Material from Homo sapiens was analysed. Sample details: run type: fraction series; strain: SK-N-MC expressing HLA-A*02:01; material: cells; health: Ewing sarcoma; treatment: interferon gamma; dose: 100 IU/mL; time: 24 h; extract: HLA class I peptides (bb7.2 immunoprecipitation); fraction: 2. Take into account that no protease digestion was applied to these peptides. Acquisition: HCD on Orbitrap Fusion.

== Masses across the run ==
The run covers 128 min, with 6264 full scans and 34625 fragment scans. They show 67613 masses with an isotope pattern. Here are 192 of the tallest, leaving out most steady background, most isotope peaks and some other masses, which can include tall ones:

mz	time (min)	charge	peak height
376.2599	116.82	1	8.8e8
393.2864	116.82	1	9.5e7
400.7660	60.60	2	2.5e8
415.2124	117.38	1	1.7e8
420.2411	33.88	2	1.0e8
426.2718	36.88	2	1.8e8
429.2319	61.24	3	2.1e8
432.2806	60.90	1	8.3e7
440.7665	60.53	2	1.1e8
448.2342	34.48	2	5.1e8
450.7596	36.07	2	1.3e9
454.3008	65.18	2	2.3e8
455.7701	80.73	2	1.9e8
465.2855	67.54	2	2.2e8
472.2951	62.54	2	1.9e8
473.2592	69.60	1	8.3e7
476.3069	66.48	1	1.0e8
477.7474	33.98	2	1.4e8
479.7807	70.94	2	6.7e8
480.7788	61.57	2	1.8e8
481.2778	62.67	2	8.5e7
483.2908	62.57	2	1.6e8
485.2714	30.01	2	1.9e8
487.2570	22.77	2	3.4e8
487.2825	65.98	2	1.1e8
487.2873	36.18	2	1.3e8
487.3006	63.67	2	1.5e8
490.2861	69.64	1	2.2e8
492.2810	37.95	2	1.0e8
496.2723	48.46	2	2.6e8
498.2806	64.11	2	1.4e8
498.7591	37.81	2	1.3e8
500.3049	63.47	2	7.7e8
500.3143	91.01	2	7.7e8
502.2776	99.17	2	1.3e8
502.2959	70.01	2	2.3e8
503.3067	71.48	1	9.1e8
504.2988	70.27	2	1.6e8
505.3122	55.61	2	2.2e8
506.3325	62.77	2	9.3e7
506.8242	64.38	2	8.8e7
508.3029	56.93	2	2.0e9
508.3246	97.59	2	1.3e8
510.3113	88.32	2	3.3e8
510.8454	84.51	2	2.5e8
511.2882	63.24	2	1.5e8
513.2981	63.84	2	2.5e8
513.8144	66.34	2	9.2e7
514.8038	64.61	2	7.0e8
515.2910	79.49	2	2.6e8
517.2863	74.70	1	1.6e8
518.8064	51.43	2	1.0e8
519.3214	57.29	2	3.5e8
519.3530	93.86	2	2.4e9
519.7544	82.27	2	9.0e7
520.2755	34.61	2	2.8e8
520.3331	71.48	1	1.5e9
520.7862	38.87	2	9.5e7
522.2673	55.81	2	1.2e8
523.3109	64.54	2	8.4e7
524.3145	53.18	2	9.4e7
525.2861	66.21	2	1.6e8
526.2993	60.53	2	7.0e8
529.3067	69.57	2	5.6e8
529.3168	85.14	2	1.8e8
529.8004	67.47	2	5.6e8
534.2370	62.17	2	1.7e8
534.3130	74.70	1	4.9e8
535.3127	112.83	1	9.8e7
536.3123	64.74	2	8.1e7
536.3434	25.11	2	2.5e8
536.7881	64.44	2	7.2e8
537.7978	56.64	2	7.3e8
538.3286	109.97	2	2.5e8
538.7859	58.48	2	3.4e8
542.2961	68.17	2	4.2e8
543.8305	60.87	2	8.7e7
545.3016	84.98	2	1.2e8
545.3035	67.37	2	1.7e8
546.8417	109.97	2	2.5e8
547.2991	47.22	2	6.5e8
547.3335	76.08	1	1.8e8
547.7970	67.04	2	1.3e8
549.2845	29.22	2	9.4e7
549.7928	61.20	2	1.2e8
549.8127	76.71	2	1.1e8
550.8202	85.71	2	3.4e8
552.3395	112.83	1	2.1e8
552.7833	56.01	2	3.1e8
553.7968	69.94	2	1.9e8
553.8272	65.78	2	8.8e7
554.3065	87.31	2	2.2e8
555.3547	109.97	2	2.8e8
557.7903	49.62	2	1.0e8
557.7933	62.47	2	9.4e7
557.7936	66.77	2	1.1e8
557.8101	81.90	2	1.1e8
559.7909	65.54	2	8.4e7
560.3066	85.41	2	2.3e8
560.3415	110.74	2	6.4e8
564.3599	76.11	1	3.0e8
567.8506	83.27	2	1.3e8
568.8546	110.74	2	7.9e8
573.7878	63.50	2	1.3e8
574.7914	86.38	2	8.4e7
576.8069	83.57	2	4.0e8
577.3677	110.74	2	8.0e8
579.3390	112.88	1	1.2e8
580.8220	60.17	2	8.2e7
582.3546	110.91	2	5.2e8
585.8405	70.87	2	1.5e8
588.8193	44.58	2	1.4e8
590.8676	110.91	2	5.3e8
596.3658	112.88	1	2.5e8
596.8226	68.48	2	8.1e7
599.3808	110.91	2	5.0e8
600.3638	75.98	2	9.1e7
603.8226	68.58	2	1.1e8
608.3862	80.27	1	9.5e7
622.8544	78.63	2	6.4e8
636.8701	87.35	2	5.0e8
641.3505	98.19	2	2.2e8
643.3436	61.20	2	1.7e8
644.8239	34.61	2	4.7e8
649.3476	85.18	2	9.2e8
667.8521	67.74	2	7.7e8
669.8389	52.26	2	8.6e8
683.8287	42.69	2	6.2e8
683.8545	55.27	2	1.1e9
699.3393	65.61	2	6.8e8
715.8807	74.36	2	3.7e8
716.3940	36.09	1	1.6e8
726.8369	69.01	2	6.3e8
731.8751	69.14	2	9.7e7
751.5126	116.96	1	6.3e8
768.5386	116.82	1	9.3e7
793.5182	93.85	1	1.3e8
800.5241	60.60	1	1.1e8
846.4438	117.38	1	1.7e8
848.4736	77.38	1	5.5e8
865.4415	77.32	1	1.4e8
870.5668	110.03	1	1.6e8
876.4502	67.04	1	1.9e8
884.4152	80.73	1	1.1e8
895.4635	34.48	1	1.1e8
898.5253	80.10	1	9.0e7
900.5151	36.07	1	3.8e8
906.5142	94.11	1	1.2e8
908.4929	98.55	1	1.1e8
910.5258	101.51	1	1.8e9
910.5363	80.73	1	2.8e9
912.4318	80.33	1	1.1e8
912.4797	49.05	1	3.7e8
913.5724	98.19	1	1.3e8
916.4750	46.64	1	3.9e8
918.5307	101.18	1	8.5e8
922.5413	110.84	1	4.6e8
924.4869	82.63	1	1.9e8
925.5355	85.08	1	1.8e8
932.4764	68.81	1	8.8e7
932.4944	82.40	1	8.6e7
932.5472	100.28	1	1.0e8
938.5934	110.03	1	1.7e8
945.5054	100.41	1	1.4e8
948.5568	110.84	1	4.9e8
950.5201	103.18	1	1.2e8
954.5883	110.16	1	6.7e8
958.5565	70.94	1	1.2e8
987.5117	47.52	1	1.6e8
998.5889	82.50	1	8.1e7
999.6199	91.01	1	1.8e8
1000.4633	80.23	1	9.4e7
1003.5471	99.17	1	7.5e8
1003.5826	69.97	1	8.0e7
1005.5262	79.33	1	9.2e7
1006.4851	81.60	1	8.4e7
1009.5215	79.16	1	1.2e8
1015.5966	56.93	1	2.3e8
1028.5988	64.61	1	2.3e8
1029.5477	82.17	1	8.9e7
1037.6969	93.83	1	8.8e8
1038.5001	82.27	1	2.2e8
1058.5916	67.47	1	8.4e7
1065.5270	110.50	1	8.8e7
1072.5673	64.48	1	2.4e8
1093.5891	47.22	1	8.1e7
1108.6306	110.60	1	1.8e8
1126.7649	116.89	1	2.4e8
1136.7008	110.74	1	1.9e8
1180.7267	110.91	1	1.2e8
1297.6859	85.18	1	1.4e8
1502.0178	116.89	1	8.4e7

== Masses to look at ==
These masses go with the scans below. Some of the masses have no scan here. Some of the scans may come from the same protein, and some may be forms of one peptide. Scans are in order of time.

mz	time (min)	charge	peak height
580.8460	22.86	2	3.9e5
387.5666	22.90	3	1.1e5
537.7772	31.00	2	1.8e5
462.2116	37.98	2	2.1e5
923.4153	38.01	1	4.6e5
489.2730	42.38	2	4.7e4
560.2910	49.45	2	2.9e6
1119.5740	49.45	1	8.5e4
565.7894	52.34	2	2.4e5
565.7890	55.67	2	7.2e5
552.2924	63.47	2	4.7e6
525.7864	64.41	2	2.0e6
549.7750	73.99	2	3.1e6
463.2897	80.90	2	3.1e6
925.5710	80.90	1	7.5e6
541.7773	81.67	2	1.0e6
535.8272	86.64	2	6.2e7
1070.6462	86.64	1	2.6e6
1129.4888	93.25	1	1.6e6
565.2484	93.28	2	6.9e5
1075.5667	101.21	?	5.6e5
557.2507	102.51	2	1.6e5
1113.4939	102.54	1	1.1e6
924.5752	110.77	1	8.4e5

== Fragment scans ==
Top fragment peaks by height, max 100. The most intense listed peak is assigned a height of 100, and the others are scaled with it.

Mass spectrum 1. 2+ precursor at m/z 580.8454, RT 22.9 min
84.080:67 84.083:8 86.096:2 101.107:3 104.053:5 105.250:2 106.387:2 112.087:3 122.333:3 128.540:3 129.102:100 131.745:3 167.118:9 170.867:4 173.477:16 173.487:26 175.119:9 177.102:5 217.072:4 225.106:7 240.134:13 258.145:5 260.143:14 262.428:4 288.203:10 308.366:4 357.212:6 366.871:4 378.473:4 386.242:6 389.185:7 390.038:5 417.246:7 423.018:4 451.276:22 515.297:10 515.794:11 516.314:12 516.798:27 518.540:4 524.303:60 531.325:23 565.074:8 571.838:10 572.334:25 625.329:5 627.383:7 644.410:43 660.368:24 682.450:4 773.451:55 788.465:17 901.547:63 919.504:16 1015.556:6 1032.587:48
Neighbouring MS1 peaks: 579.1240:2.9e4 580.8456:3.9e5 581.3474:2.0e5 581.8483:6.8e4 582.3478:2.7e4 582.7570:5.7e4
Potential peptides:
1) KMKEKVERI (prob. 99%)
Source protein: T-complex protein 1 subunit beta (CCT2, P78371)
Identified fragments:
immonium K-NH3	84.080
immonium L/I	86.096
a1	101.107
immonium M	104.053
immonium R-NH3	112.087
KE-H2O internal	240.134
KE internal	258.145
b2	260.143
y2	288.203
EKV internal	357.212
KEK internal	386.242
MKE internal	389.185
y3	417.246
y7^2	451.276
b8^2	515.297
b8^2 iso1	515.794
y4	516.314
y8^2	516.798
p-H2O^2	571.838
p-NH3^2	572.334
y5-NH3	627.383
y5	644.410
y6	773.451
y7	901.547
y8-NH3	1015.556
y8	1032.587

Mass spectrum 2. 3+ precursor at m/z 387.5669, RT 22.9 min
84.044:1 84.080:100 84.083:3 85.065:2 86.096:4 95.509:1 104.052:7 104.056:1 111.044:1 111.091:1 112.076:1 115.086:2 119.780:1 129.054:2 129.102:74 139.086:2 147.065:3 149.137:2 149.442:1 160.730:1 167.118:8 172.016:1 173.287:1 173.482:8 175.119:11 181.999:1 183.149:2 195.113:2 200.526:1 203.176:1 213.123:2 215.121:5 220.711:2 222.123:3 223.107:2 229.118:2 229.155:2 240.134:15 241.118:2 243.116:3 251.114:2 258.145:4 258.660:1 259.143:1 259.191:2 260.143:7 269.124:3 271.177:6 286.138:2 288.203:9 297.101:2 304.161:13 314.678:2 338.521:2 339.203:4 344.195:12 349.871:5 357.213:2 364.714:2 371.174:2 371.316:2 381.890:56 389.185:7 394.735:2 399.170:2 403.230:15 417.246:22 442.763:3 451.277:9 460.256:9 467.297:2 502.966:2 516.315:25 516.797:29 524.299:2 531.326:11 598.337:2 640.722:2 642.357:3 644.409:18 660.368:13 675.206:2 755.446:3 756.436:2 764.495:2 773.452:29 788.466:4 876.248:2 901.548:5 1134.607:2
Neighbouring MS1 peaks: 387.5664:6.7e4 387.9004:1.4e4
Same neutral mass as scan 1, at another charge and at about the same time. Shared peaks include that scan's y2, y3, y4, y5, y6, y7, y7^2 and y8^2.
Potential peptides:
1) KMKEKVERI (prob. 99%)
Source protein: T-complex protein 1 subunit beta (CCT2, P78371)
Identified fragments:
immonium E-H2O	84.044
immonium K-NH3	84.080
immonium L/I	86.096
immonium M	104.052
b2-NH3	243.116
y4^2	258.660
b4^2	259.143
b2	260.143
y2-NH3	271.177
y2	288.203
b5-NH3^2	314.678
EKV-H2O internal	339.203
EKV internal	357.213
MKE-H2O internal	371.174
p-NH3^3	381.890
MKE internal	389.185
y3	417.246
y7-NH3^2	442.763
y7^2	451.277
y4	516.315
y8^2	516.797
y5	644.409
y6-H2O	755.446
y6	773.452
y7	901.548

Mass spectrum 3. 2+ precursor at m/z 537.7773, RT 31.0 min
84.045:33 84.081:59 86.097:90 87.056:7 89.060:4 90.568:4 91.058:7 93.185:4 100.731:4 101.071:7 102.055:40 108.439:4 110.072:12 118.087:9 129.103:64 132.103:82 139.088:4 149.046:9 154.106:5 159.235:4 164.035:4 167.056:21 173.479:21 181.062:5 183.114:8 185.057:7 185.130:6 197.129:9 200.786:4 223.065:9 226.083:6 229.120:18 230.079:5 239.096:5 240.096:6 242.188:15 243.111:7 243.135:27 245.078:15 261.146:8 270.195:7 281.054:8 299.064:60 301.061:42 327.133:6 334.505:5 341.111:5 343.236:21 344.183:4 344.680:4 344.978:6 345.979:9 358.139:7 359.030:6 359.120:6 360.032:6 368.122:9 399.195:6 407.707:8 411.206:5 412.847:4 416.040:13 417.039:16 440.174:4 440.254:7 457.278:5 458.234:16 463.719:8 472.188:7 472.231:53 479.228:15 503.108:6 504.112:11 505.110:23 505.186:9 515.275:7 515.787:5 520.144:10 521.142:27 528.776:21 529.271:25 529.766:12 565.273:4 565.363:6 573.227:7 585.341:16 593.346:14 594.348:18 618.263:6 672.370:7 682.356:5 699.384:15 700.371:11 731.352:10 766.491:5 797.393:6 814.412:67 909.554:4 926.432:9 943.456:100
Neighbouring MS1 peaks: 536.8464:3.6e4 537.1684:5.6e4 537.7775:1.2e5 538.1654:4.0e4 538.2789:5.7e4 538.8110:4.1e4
Potential peptides:
1) KLTNQNDEL (prob. 99%)
Source protein: TATA element modulatory factor (TMF1, P82094)
Identified fragments:
immonium E-H2O	84.045
immonium K-NH3	84.081
immonium L/I	86.097
immonium N	87.056
immonium Q	101.071
immonium E	102.055
y1	132.103
b2	242.188
y2-H2O	243.135
y2	261.146
NDE-H2O internal	341.111
b3	343.236
QND internal	358.139
NDE internal	359.120
b7-NH3^2	399.195
b7^2	407.707
b4-NH3	440.254
b4	457.278
b8-NH3^2	463.719
b8^2	472.231
p-H2O^2	528.776
p-NH3^2	529.271
b5	585.341
b6-NH3	682.356
b6	699.384
b7	814.412
b8-NH3	926.432
b8	943.456

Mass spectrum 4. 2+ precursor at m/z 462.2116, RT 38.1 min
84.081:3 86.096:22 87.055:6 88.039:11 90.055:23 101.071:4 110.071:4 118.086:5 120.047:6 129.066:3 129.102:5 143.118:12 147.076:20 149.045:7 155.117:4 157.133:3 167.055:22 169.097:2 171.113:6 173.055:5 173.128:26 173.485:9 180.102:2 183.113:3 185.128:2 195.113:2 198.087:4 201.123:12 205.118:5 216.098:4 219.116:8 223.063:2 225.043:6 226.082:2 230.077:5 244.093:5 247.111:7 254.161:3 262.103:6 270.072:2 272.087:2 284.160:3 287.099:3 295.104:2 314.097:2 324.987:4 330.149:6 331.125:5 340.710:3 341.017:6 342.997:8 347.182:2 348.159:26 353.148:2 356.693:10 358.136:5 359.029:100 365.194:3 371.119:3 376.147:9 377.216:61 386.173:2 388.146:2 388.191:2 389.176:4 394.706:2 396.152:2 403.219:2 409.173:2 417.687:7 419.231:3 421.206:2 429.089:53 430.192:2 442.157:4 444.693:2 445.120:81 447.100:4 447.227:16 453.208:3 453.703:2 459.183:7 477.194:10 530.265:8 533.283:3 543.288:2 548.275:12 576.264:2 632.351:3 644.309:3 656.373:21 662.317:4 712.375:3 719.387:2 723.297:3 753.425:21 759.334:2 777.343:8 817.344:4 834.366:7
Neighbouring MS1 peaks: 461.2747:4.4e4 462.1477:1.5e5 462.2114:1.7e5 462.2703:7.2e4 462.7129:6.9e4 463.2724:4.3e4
Potential peptides:
1) SLM(ox)VTNDGA (prob. 99%)
Source protein: T-complex protein 1 subunit beta (CCT2, P78371)
Identified fragments:
immonium L/I	86.096
immonium N	87.055
immonium D	88.039
y1	90.055
y2-H2O	129.066
y2	147.076
a2	173.128
b2-H2O	183.113
b2	201.123
y3-H2O	244.093
y3	262.103
b3-CH4SO	284.160
NDG internal	287.099
b3-H2O	330.149
TND internal	331.125
b3	348.159
y4-H2O	358.136
y4	376.147
TNDG internal	388.146
a4	419.231
VTND internal	430.192
b4	447.227
p-H2O^2	453.208
y5-H2O	459.183
y5	477.194
b5-H2O	530.265
b5	548.275
y6	576.264
b6-H2O	644.309
b6	662.317
y7	723.297
b7-H2O	759.334
b7	777.343
b8-NH3	817.344
b8	834.366

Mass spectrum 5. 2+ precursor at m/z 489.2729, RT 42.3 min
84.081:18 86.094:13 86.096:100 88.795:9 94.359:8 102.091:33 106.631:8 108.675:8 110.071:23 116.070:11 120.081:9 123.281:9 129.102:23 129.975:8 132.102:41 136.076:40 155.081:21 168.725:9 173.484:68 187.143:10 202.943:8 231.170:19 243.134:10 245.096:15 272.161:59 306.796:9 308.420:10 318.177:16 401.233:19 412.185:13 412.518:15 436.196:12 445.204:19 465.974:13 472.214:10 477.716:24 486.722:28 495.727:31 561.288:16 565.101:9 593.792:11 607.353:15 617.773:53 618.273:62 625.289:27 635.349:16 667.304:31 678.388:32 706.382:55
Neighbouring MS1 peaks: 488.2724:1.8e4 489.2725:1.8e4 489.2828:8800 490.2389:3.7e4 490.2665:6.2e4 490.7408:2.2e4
Potential peptides: not identified

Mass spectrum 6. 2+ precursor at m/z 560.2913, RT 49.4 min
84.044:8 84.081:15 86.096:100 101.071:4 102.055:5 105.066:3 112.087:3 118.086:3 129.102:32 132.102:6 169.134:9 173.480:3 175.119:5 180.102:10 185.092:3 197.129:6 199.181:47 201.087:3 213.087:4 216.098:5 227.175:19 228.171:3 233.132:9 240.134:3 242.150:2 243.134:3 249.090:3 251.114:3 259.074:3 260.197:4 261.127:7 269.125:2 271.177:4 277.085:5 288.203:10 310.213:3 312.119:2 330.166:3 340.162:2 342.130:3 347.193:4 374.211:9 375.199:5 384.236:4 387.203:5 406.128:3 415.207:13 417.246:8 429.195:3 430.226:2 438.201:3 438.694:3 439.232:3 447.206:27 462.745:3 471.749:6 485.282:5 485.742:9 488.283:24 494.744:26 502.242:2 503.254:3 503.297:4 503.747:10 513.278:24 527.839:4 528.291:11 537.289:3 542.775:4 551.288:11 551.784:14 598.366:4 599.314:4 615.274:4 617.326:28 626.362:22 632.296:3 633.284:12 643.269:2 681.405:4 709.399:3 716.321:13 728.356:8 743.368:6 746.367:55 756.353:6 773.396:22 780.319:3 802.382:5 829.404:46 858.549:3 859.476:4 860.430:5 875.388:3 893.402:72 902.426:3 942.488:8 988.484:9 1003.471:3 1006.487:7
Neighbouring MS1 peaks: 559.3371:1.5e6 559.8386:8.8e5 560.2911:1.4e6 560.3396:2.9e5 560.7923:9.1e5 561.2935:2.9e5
Potential peptides:
1) LLM(ox)EEAERI (prob. 99%)
Source protein: Elongator complex protein 3 (ELP3, Q9H9T3)
Identified fragments:
immonium E-H2O	84.044
immonium L/I	86.096
immonium E	102.055
immonium R-NH3	112.087
y1	132.102
a2	199.181
EA internal	201.087
b2	227.175
LM(ox)-CO internal	233.132
M(ox)E-CO internal	249.090
M(ox)E-H2O internal	259.074
LM(ox) internal	261.127
y2-NH3	271.177
M(ox)E internal	277.085
y2	288.203
b3-CH4SO	310.213
b3	374.211
M(ox)EE internal	406.128
y7-CH4SO^2	415.207
y3	417.246
y7-H2O^2	438.201
y7-NH3^2	438.694
y7^2	447.206
y8-CH4SO^2	471.749
b8-H2O^2	485.742
y4	488.283
b8^2	494.744
b4	503.254
y8^2	503.747
p-CH4SO^2	528.291
p-H2O^2	551.288
y5-H2O	599.314
y5	617.326
b5	632.296
y6-H2O	728.356
y6	746.367
y7-CH4SO	829.404
y7-H2O	875.388
y7	893.402
y8-CH4SO	942.488
b8	988.484
y8	1006.487

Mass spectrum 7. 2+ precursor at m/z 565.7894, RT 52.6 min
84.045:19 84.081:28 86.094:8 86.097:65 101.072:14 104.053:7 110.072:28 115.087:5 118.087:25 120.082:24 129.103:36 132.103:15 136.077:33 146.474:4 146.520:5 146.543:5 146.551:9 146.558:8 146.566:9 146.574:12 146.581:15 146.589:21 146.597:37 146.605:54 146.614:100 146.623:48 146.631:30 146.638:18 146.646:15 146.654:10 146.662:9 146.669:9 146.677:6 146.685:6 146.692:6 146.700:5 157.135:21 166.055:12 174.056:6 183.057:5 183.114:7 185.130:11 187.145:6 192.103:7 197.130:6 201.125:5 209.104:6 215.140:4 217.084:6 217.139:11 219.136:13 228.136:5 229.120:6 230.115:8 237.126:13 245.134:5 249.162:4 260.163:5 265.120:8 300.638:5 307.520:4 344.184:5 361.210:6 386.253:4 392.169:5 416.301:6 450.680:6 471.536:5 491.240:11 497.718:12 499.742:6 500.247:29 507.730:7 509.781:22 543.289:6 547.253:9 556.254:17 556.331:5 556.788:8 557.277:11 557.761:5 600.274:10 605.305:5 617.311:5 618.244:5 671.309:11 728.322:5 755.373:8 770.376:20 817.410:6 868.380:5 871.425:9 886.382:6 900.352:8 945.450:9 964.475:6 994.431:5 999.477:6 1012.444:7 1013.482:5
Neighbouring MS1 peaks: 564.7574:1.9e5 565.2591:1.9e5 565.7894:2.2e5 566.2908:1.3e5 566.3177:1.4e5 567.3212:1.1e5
Potential peptides:
1) MLM(ox)AHAVTQL (prob. 95%)
Source protein: T-complex protein 1 subunit beta (CCT2, P78371)
Identified fragments:
immonium Q-NH3	84.045
immonium L/I	86.097
immonium Q	101.072
immonium M	104.053
immonium H	110.072
y1	132.103
a2	217.139
b2	245.134
y2	260.163
b5^2	300.638
y3-NH3	344.184
y3	361.210
b3	392.169
b9-H2O^2	491.240
b9^2	500.247
p-H2O^2	556.788
p-NH3^2	557.277
b5	600.274
b6	671.309
b7	770.376
b8	871.425
b9	999.477

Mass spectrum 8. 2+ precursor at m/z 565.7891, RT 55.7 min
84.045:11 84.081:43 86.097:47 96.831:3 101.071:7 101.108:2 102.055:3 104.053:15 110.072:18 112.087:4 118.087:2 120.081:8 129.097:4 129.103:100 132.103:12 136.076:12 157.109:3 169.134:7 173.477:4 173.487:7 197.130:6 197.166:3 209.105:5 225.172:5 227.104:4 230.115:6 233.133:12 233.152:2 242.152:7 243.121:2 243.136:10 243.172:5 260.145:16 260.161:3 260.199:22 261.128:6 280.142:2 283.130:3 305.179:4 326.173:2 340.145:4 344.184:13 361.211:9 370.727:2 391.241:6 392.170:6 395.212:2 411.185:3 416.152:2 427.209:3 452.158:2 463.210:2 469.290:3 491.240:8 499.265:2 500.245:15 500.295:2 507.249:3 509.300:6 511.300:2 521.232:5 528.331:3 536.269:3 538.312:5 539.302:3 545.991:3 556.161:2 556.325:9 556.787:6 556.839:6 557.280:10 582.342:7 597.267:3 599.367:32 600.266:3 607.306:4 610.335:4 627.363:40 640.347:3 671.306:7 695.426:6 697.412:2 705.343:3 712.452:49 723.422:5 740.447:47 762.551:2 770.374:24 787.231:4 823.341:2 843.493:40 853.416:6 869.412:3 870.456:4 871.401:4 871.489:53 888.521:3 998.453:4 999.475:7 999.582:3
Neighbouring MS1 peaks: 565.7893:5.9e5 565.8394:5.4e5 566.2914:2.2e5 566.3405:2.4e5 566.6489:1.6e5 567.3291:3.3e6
The same precursor as scan 7, but 3 min later. A modification may sit on another residue here, which would move the fragments between the two sites. The peaks in common include that scan's b5, b6, b7, b9, b9^2, y1, y2 and y3.
Potential peptides:
1) M(ox)LMAHAVTQL (prob. 98%)
Source protein: T-complex protein 1 subunit beta (CCT2, P78371)
Identified fragments:
immonium Q-NH3	84.045
immonium L/I	86.097
immonium Q	101.071
immonium M	104.053
immonium H	110.072
y1	132.103
b2-CH4SO	197.130
a2	233.133
y2-H2O	242.152
b2-H2O	243.121
y2-NH3	243.136
y2	260.161
b2	261.128
AHA internal	280.142
MAH internal	340.145
y3-NH3	344.184
y3	361.211
b3	392.170
MAHA internal	411.185
b8-H2O^2	427.209
b4	463.210
b9-H2O^2	491.240
b9^2	500.245
b5-CH4SO	536.269
p-H2O^2	556.787
p-NH3^2	557.280
b5	600.266
b6-CH4SO	607.306
b6	671.306
b7	770.374
b8-H2O	853.416
y8	870.456
b9	999.475
Probable second peptide in the scan: RLAAGSAIMKL [z=2] - y2 260.199, y3 391.241, b5 469.290, b6 556.325, b7 627.363, b8 740.447, b9 871.489, b10 999.582

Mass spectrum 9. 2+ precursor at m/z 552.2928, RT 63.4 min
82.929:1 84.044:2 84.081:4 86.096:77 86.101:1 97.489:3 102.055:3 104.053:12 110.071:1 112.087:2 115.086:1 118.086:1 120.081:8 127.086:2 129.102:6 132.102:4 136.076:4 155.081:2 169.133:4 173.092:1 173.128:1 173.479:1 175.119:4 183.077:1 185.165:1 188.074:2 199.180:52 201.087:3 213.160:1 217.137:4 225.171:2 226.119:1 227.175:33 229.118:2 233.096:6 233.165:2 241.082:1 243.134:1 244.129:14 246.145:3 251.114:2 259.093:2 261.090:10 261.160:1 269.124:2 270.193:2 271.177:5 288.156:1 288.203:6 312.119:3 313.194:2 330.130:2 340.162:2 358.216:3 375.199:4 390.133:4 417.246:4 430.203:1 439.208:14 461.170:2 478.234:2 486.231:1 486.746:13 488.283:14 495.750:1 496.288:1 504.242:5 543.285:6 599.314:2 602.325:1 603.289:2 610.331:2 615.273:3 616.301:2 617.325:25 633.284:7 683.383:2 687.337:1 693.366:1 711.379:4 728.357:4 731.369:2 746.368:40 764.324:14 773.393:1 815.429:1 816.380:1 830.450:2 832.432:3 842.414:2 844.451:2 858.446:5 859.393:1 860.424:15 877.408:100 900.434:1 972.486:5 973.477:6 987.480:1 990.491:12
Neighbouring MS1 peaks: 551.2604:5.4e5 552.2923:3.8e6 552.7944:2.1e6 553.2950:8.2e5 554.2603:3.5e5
Compared with scan 6, this peptide measures about 16.00 Da lighter. Recurring here: scan 6's b2, y1, y2, y3, y4, y5 and y6. Moved by the same mass, divided by the ion's charge: scan 6's b3 to 358.216, b5 to 616.301, b8 to 972.486, b8^2 to 486.746, y7 to 877.408.
Potential peptides:
1) LLMEEAERI (prob. 99%)
Source protein: Elongator complex protein 3 (ELP3, Q9H9T3)
Identified fragments:
immonium E-H2O	84.044
immonium L/I	86.096
immonium E	102.055
immonium M	104.053
immonium R-NH3	112.087
y1	132.102
EA-CO internal	173.092
EA-H2O internal	183.077
a2	199.180
EA internal	201.087
b2	227.175
ME-CO internal	233.096
EE-H2O internal	241.082
EE internal	259.093
ME internal	261.090
y2-NH3	271.177
y2	288.203
EEA-H2O internal	312.119
EEA internal	330.130
b3	358.216
MEE internal	390.133
y3	417.246
y7-H2O^2	430.203
y7^2	439.208
MEEA internal	461.170
b8-NH3^2	478.234
EAER internal	486.231
b8^2	486.746
y4	488.283
y8^2	495.750
p-H2O^2	543.285
y5-H2O	599.314
b5	616.301
y5	617.325
b6	687.337
y6-H2O	728.357
y6	746.368
b7	816.380
y7-H2O	859.393
y7	877.408
b8	972.486
y8	990.491
Probable second peptide in the scan: RLPENTFNI [z=2] - y2 246.145, b2 270.193, b4 496.288, b5 610.331, b6 711.379, b7 858.446

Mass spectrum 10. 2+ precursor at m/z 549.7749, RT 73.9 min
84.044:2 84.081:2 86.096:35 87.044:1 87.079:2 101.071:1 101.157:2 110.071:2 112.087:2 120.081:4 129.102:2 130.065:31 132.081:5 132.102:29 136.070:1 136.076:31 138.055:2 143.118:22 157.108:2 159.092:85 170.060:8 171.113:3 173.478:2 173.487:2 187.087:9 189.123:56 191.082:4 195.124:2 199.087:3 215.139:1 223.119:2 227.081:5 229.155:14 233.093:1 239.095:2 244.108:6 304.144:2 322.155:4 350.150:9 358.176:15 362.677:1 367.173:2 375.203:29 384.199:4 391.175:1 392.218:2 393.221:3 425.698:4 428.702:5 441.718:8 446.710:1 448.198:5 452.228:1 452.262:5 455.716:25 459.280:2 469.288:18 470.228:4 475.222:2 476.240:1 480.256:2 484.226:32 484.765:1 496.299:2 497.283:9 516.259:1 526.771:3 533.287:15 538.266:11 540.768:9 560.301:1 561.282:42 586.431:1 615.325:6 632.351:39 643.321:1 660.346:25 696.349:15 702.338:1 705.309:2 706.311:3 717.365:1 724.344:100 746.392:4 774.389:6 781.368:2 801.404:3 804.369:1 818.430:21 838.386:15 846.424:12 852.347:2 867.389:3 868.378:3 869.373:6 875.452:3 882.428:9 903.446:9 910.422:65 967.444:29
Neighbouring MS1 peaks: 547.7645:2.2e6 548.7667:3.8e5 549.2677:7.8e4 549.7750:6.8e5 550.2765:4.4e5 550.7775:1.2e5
Potential peptides:
1) RM(ox)SGIYWGL (prob. 99%)
Source protein: Geranylgeranyl transferase type-2 subunit beta (RABGGTB, P53611)
Identified fragments:
immonium L/I	86.096
immonium R-NH3	112.087
y1	132.102
immonium Y	136.076
immonium W	159.092
y2-H2O	171.113
y2	189.123
WG internal	244.108
b2	304.144
YW-CO internal	322.155
YW internal	350.150
b6^2	362.677
y3	375.203
b4-CH4SO	384.199
b3	391.175
b7-H2O^2	446.710
b4	448.198
b7^2	455.716
b8-H2O^2	475.222
b8^2	484.226
b5-CH4SO	497.283
a5	533.287
y4	538.266
p-H2O^2	540.768
b5	561.282
b6-CH4SO	660.346
a6	696.349
b6	724.344
b7-CH4SO	846.424
a7	882.428
b8-CH4SO	903.446
b7	910.422
b8	967.444

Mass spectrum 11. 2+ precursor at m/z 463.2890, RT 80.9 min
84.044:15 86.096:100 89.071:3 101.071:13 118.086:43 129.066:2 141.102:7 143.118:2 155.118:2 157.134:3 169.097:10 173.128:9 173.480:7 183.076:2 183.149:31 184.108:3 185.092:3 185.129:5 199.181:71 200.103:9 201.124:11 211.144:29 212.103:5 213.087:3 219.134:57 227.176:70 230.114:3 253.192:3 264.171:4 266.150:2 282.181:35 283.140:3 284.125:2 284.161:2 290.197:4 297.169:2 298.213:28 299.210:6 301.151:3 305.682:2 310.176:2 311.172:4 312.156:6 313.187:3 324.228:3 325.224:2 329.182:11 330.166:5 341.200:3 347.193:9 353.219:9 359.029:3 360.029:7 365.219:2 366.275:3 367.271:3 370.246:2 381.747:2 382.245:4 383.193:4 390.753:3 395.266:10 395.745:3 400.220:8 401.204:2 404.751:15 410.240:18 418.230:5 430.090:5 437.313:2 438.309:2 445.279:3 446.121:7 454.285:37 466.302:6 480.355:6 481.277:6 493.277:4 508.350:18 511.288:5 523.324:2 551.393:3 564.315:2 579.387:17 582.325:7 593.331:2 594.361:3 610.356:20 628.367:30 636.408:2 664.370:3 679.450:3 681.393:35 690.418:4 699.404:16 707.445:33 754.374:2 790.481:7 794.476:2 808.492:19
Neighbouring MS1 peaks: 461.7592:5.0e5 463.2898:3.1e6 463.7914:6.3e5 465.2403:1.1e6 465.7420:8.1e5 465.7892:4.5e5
Potential peptides:
1) LLAPLAQTV (prob. 99%)
Source protein: Anillin (ANLN, Q9NQW6)
Identified fragments:
immonium Q-NH3	84.044
immonium L/I	86.096
immonium Q	101.071
y1	118.086
AP-CO internal	141.102
LA-CO internal	157.134
AP internal	169.097
PL-CO internal	183.149
LA internal	185.129
a2	199.181
AQ internal	200.103
y2-H2O	201.124
PL internal	211.144
QT-H2O internal	212.103
y2	219.134
b2	227.176
QT internal	230.114
LAP internal	282.181
AQT-H2O internal	283.140
b3	298.213
AQT internal	301.151
LAQ internal	313.187
y3-H2O	329.182
y3-NH3	330.166
y3	347.193
APLA internal	353.219
a4	367.271
b4	395.266
y4-H2O	400.220
y4-NH3	401.204
PLAQ internal	410.240
y4	418.230
p-H2O^2	454.285
a5	480.355
b5	508.350
PLAQT internal	511.288
a6	551.393
b6	579.387
y6-H2O	610.356
y6	628.367
a7	679.450
y7-H2O	681.393
b7-NH3	690.418
y7	699.404
b7	707.445
b8-H2O	790.481
y8-H2O	794.476
b8	808.492

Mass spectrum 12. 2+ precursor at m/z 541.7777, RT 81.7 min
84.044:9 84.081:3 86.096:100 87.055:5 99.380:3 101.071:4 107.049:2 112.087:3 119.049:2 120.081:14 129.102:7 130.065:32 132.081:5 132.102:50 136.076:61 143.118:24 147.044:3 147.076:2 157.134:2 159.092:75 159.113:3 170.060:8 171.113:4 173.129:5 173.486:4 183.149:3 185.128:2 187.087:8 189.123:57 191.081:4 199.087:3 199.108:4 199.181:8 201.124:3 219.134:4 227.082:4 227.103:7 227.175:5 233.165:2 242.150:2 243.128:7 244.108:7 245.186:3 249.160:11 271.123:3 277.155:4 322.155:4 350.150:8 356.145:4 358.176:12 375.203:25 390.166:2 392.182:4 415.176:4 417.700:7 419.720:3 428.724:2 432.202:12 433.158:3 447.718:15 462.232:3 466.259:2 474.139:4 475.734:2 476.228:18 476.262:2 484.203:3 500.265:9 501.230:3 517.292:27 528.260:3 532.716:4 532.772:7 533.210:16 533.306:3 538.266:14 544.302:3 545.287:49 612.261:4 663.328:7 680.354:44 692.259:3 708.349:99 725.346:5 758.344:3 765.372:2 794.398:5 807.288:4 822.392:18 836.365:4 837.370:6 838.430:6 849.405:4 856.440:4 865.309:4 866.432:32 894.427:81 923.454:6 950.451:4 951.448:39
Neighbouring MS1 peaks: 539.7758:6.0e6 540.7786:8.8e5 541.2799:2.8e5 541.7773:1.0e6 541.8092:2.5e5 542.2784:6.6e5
Compared with scan 10, this peptide measures about 15.99 Da lighter. Shared peaks include scan 10's y1, y2, y3 and y4. Moved by the same mass, divided by the ion's charge: that scan's b4 to 432.202, b5 to 545.287, b6 to 708.349, b7 to 894.427, b7^2 to 447.718.
Potential peptides:
1) RMSGIYWGL (prob. 99%)
Source protein: Geranylgeranyl transferase type-2 subunit beta (RABGGTB, P53611)
Identified fragments:
immonium L/I	86.096
immonium R-NH3	112.087
y1	132.102
immonium Y	136.076
immonium W	159.092
y2-H2O	171.113
y2	189.123
WG internal	244.108
IY-CO internal	249.160
b2-NH3	271.123
IY internal	277.155
YW-CO internal	322.155
YW internal	350.150
y3	375.203
b4-NH3	415.176
b4	432.202
b7^2	447.718
b8^2	476.228
a5	517.292
b5-NH3	528.260
p-H2O^2	532.772
y4	538.266
b5	545.287
a6	680.354
b6	708.349
a7	866.432
b7	894.427
a8	923.454
b8	951.448

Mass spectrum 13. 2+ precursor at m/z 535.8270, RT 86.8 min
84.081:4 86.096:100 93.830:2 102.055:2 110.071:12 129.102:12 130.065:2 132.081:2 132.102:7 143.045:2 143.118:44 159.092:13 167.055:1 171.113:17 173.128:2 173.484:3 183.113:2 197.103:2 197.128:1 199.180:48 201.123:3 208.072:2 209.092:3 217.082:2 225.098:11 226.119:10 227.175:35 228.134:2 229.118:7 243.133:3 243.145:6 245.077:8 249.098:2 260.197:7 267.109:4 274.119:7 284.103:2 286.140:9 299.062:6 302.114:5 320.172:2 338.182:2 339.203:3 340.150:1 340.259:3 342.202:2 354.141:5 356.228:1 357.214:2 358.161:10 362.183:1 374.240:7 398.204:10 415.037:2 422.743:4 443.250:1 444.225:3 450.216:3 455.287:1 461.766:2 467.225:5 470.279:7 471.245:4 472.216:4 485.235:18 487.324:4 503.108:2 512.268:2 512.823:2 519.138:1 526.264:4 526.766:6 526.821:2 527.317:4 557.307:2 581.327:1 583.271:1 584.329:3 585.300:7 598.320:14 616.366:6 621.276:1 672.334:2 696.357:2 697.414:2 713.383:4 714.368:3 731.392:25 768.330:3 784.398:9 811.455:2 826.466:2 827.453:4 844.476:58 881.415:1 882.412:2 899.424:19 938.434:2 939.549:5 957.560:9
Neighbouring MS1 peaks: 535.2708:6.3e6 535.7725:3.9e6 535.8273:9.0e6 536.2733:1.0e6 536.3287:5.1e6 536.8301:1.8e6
Potential peptides:
1) LLIDELNKL (prob. 99%)
Source protein: Anillin (ANLN, Q9NQW6)
Identified fragments:
immonium K-NH3	84.081
immonium L/I	86.096
immonium E	102.055
y1	132.102
a2	199.180
ID-CO internal	201.123
DE-CO internal	217.082
b2	227.175
LN internal	228.134
ID internal	229.118
EL internal	243.133
NK internal	243.145
DE internal	245.077
y2	260.197
IDE-H2O internal	340.150
b3	340.259
LID internal	342.202
y3-H2O	356.228
y3-NH3	357.214
IDE internal	358.161
y3	374.240
y7^2	422.743
b4	455.287
b8-NH3^2	461.766
b8^2	470.279
LIDE internal	471.245
y4	487.324
p-H2O^2	526.821
p-NH3^2	527.317
b5	584.329
y5	616.366
b6	697.414
y6-H2O	713.383
y6-NH3	714.368
y6	731.392
b7	811.455
y7-H2O	826.466
y7-NH3	827.453
y7	844.476
b8	939.549
y8	957.560
Probable second peptide in the scan: GLDWLSHEL [z=2] - b2 171.113, b3 286.140, y3 398.204, b4 472.216, y4 485.235, b5 585.300, y5 598.320, b6 672.334, y6 784.398, y7 899.424, b8 938.434

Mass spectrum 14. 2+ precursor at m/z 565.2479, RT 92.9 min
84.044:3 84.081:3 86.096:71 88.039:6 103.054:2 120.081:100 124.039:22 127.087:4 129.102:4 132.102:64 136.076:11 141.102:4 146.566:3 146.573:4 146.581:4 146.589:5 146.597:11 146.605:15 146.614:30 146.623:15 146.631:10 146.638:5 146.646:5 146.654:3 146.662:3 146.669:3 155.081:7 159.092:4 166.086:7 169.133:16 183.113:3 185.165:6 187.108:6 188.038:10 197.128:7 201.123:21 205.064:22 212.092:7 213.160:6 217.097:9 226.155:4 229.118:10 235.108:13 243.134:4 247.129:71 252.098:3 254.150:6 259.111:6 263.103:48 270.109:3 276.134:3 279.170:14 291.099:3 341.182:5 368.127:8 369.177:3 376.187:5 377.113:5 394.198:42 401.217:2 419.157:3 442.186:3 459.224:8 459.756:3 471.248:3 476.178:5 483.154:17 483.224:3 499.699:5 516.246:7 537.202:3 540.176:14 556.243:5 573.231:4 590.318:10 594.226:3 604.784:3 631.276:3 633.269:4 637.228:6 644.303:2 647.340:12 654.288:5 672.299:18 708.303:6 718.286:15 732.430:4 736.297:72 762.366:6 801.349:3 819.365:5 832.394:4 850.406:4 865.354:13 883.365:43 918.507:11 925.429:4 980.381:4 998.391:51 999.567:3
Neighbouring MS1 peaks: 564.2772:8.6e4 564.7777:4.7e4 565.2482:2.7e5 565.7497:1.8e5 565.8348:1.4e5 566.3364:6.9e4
Potential peptides:
1) GM(ox)YDGPVFDL (prob. 99%)
Source protein: Dihydropyrimidinase-related protein 3 (DPYSL3, Q14195)
Identified fragments:
immonium L/I	86.096
immonium D	88.039
immonium F	120.081
GP-CO internal	127.087
y1	132.102
immonium Y	136.076
GP internal	155.081
PV-CO internal	169.133
PV internal	197.128
b2	205.064
y2-H2O	229.118
FD-CO internal	235.108
y2	247.129
GPV internal	254.150
FD internal	263.103
DGP internal	270.109
b3	368.127
DGPV internal	369.177
y3-H2O	376.187
y3	394.198
GPVF internal	401.217
b4-CH4SO	419.157
PVFD internal	459.224
b5-CH4SO	476.178
b4	483.154
b5	540.176
p-H2O^2	556.243
b6-CH4SO	573.231
y5	590.318
b6	637.228
y6	647.340
b7-CH4SO	672.299
a7	708.303
b7-H2O	718.286
b7	736.297
y7	762.366
b8-CH4SO	819.365
b8-H2O	865.354
b8	883.365
y8	925.429
b9-H2O	980.381
b9	998.391

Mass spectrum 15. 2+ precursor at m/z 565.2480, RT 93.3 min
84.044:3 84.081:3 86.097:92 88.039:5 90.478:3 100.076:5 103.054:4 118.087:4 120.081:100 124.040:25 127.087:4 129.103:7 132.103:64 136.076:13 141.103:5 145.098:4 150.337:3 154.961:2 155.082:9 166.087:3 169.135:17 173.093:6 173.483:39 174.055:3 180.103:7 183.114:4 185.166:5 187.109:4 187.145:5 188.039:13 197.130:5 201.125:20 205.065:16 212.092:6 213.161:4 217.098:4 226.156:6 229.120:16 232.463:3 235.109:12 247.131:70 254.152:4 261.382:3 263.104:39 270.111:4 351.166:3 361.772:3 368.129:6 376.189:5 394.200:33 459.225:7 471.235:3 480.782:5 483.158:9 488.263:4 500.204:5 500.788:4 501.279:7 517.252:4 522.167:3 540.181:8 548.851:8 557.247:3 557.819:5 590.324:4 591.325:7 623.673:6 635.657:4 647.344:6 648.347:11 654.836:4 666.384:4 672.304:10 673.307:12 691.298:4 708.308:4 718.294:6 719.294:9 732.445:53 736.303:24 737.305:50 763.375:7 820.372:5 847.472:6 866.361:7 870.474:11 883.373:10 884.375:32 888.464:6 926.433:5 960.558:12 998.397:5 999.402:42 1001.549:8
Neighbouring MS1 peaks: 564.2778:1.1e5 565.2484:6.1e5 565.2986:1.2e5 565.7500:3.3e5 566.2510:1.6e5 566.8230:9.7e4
The same precursor as scan 14 and at about the same time. Shared peaks include scan 14's b7, b8, b9, y1, y2, y3, y5 and y6.
Potential peptides:
1) GM(ox)YDGPVFDL (prob. 99%)
Source protein: Dihydropyrimidinase-related protein 3 (DPYSL3, Q14195)
Identified fragments:
immonium L/I	86.097
immonium D	88.039
immonium F	120.081
GP-CO internal	127.087
y1	132.103
immonium Y	136.076
GP internal	155.082
PV-CO internal	169.135
PV internal	197.130
b2	205.065
y2-H2O	229.120
FD-CO internal	235.109
y2	247.131
GPV internal	254.152
FD internal	263.104
DGP internal	270.111
b3	368.129
y3-H2O	376.189
y3	394.200
PVFD internal	459.225
b4	483.158
b5-H2O	522.167
b5	540.181
y5	590.324
y6	647.344
b7-CH4SO	672.304
a7	708.308
b7-H2O	718.294
b7	736.303
b8	883.373
b9	998.397

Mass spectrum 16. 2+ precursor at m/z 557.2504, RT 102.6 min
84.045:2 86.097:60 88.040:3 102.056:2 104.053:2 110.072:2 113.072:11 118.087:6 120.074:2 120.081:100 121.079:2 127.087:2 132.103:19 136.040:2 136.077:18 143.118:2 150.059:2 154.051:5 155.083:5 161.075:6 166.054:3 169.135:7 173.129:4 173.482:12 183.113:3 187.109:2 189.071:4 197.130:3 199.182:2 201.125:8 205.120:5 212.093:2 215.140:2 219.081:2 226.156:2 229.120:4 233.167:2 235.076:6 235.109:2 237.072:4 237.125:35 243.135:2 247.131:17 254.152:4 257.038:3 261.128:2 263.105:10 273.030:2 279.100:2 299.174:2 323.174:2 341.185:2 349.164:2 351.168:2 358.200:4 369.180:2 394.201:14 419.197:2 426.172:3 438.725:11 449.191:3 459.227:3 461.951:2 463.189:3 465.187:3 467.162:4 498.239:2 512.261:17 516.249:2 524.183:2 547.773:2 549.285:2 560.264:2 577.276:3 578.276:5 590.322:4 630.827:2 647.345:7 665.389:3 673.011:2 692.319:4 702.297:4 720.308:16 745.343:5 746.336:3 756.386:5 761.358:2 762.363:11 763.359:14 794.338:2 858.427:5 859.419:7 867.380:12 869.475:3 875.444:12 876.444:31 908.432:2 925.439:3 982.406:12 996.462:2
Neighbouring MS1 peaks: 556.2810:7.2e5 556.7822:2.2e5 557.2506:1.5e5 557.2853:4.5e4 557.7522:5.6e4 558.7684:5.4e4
Compared with scan 14, the neutral mass is about 15.99 Da lighter. Recurring here: scan 14's y1, y2, y3, y5, y6 and y8. Moved by the same mass: scan 14's b2 to 189.071, b4 to 467.162, b5 to 524.183, b7 to 720.308, b8 to 867.380.
Potential peptides:
1) GMYDGPVFDL (prob. 99%)
Source protein: Dihydropyrimidinase-related protein 3 (DPYSL3, Q14195)
Identified fragments:
immonium L/I	86.097
immonium D	88.040
immonium M	104.053
immonium F	120.081
GP-CO internal	127.087
y1	132.103
immonium Y	136.077
GP internal	155.083
a2	161.075
PV-CO internal	169.135
b2	189.071
PV internal	197.130
y2-H2O	229.120
FD-CO internal	235.109
y2	247.131
GPV internal	254.152
FD internal	263.105
YD internal	279.100
DGPV internal	369.180
y3	394.201
PVFD internal	459.227
b4	467.162
b5	524.183
y5	590.322
y6	647.345
b7-H2O	702.297
b7	720.308
b8	867.380
y8	925.439
b9	982.406

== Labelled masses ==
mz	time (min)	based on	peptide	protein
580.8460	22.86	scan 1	KMKEKVERI	CCT2
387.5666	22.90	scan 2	KMKEKVERI	CCT2
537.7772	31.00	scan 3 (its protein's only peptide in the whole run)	KLTNQNDEL	TMF1 (rests on one peptide)
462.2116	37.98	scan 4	SLM(ox)VTNDGA	CCT2
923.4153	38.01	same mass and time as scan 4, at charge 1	SLM(ox)VTNDGA	CCT2
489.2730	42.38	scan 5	unknown	-
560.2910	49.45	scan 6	LLM(ox)EEAERI	ELP3
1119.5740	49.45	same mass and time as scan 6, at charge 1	LLM(ox)EEAERI	ELP3
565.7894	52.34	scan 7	MLM(ox)AHAVTQL	CCT2
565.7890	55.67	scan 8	M(ox)LMAHAVTQL	CCT2
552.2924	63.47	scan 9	LLMEEAERI	ELP3
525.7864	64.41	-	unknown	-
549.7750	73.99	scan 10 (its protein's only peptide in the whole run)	RM(ox)SGIYWGL	RABGGTB (rests on one peptide)
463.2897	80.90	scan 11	LLAPLAQTV	ANLN
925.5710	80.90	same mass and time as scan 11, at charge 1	LLAPLAQTV	ANLN
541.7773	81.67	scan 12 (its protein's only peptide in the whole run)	RMSGIYWGL	RABGGTB (rests on one peptide)
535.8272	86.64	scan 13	LLIDELNKL	ANLN
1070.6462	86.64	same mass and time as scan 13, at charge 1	LLIDELNKL	ANLN
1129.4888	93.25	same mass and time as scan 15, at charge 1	GM(ox)YDGPVFDL	DPYSL3
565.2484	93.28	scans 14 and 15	GM(ox)YDGPVFDL	DPYSL3
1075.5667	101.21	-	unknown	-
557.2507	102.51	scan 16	GMYDGPVFDL	DPYSL3
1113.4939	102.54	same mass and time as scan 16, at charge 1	GMYDGPVFDL	DPYSL3
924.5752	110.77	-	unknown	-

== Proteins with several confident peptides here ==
- Scans 1, 2, 4, 7 and 8: 3 peptides of T-complex protein 1 subunit beta (CCT2, P78371). These scans cover residues 60-68, 274-282 and 415-424 of its 535 residues.
- Scans 11 and 13: 2 peptides of Anillin (ANLN, Q9NQW6). These scans cover residues 609-617 and 772-780 of its 1124 residues.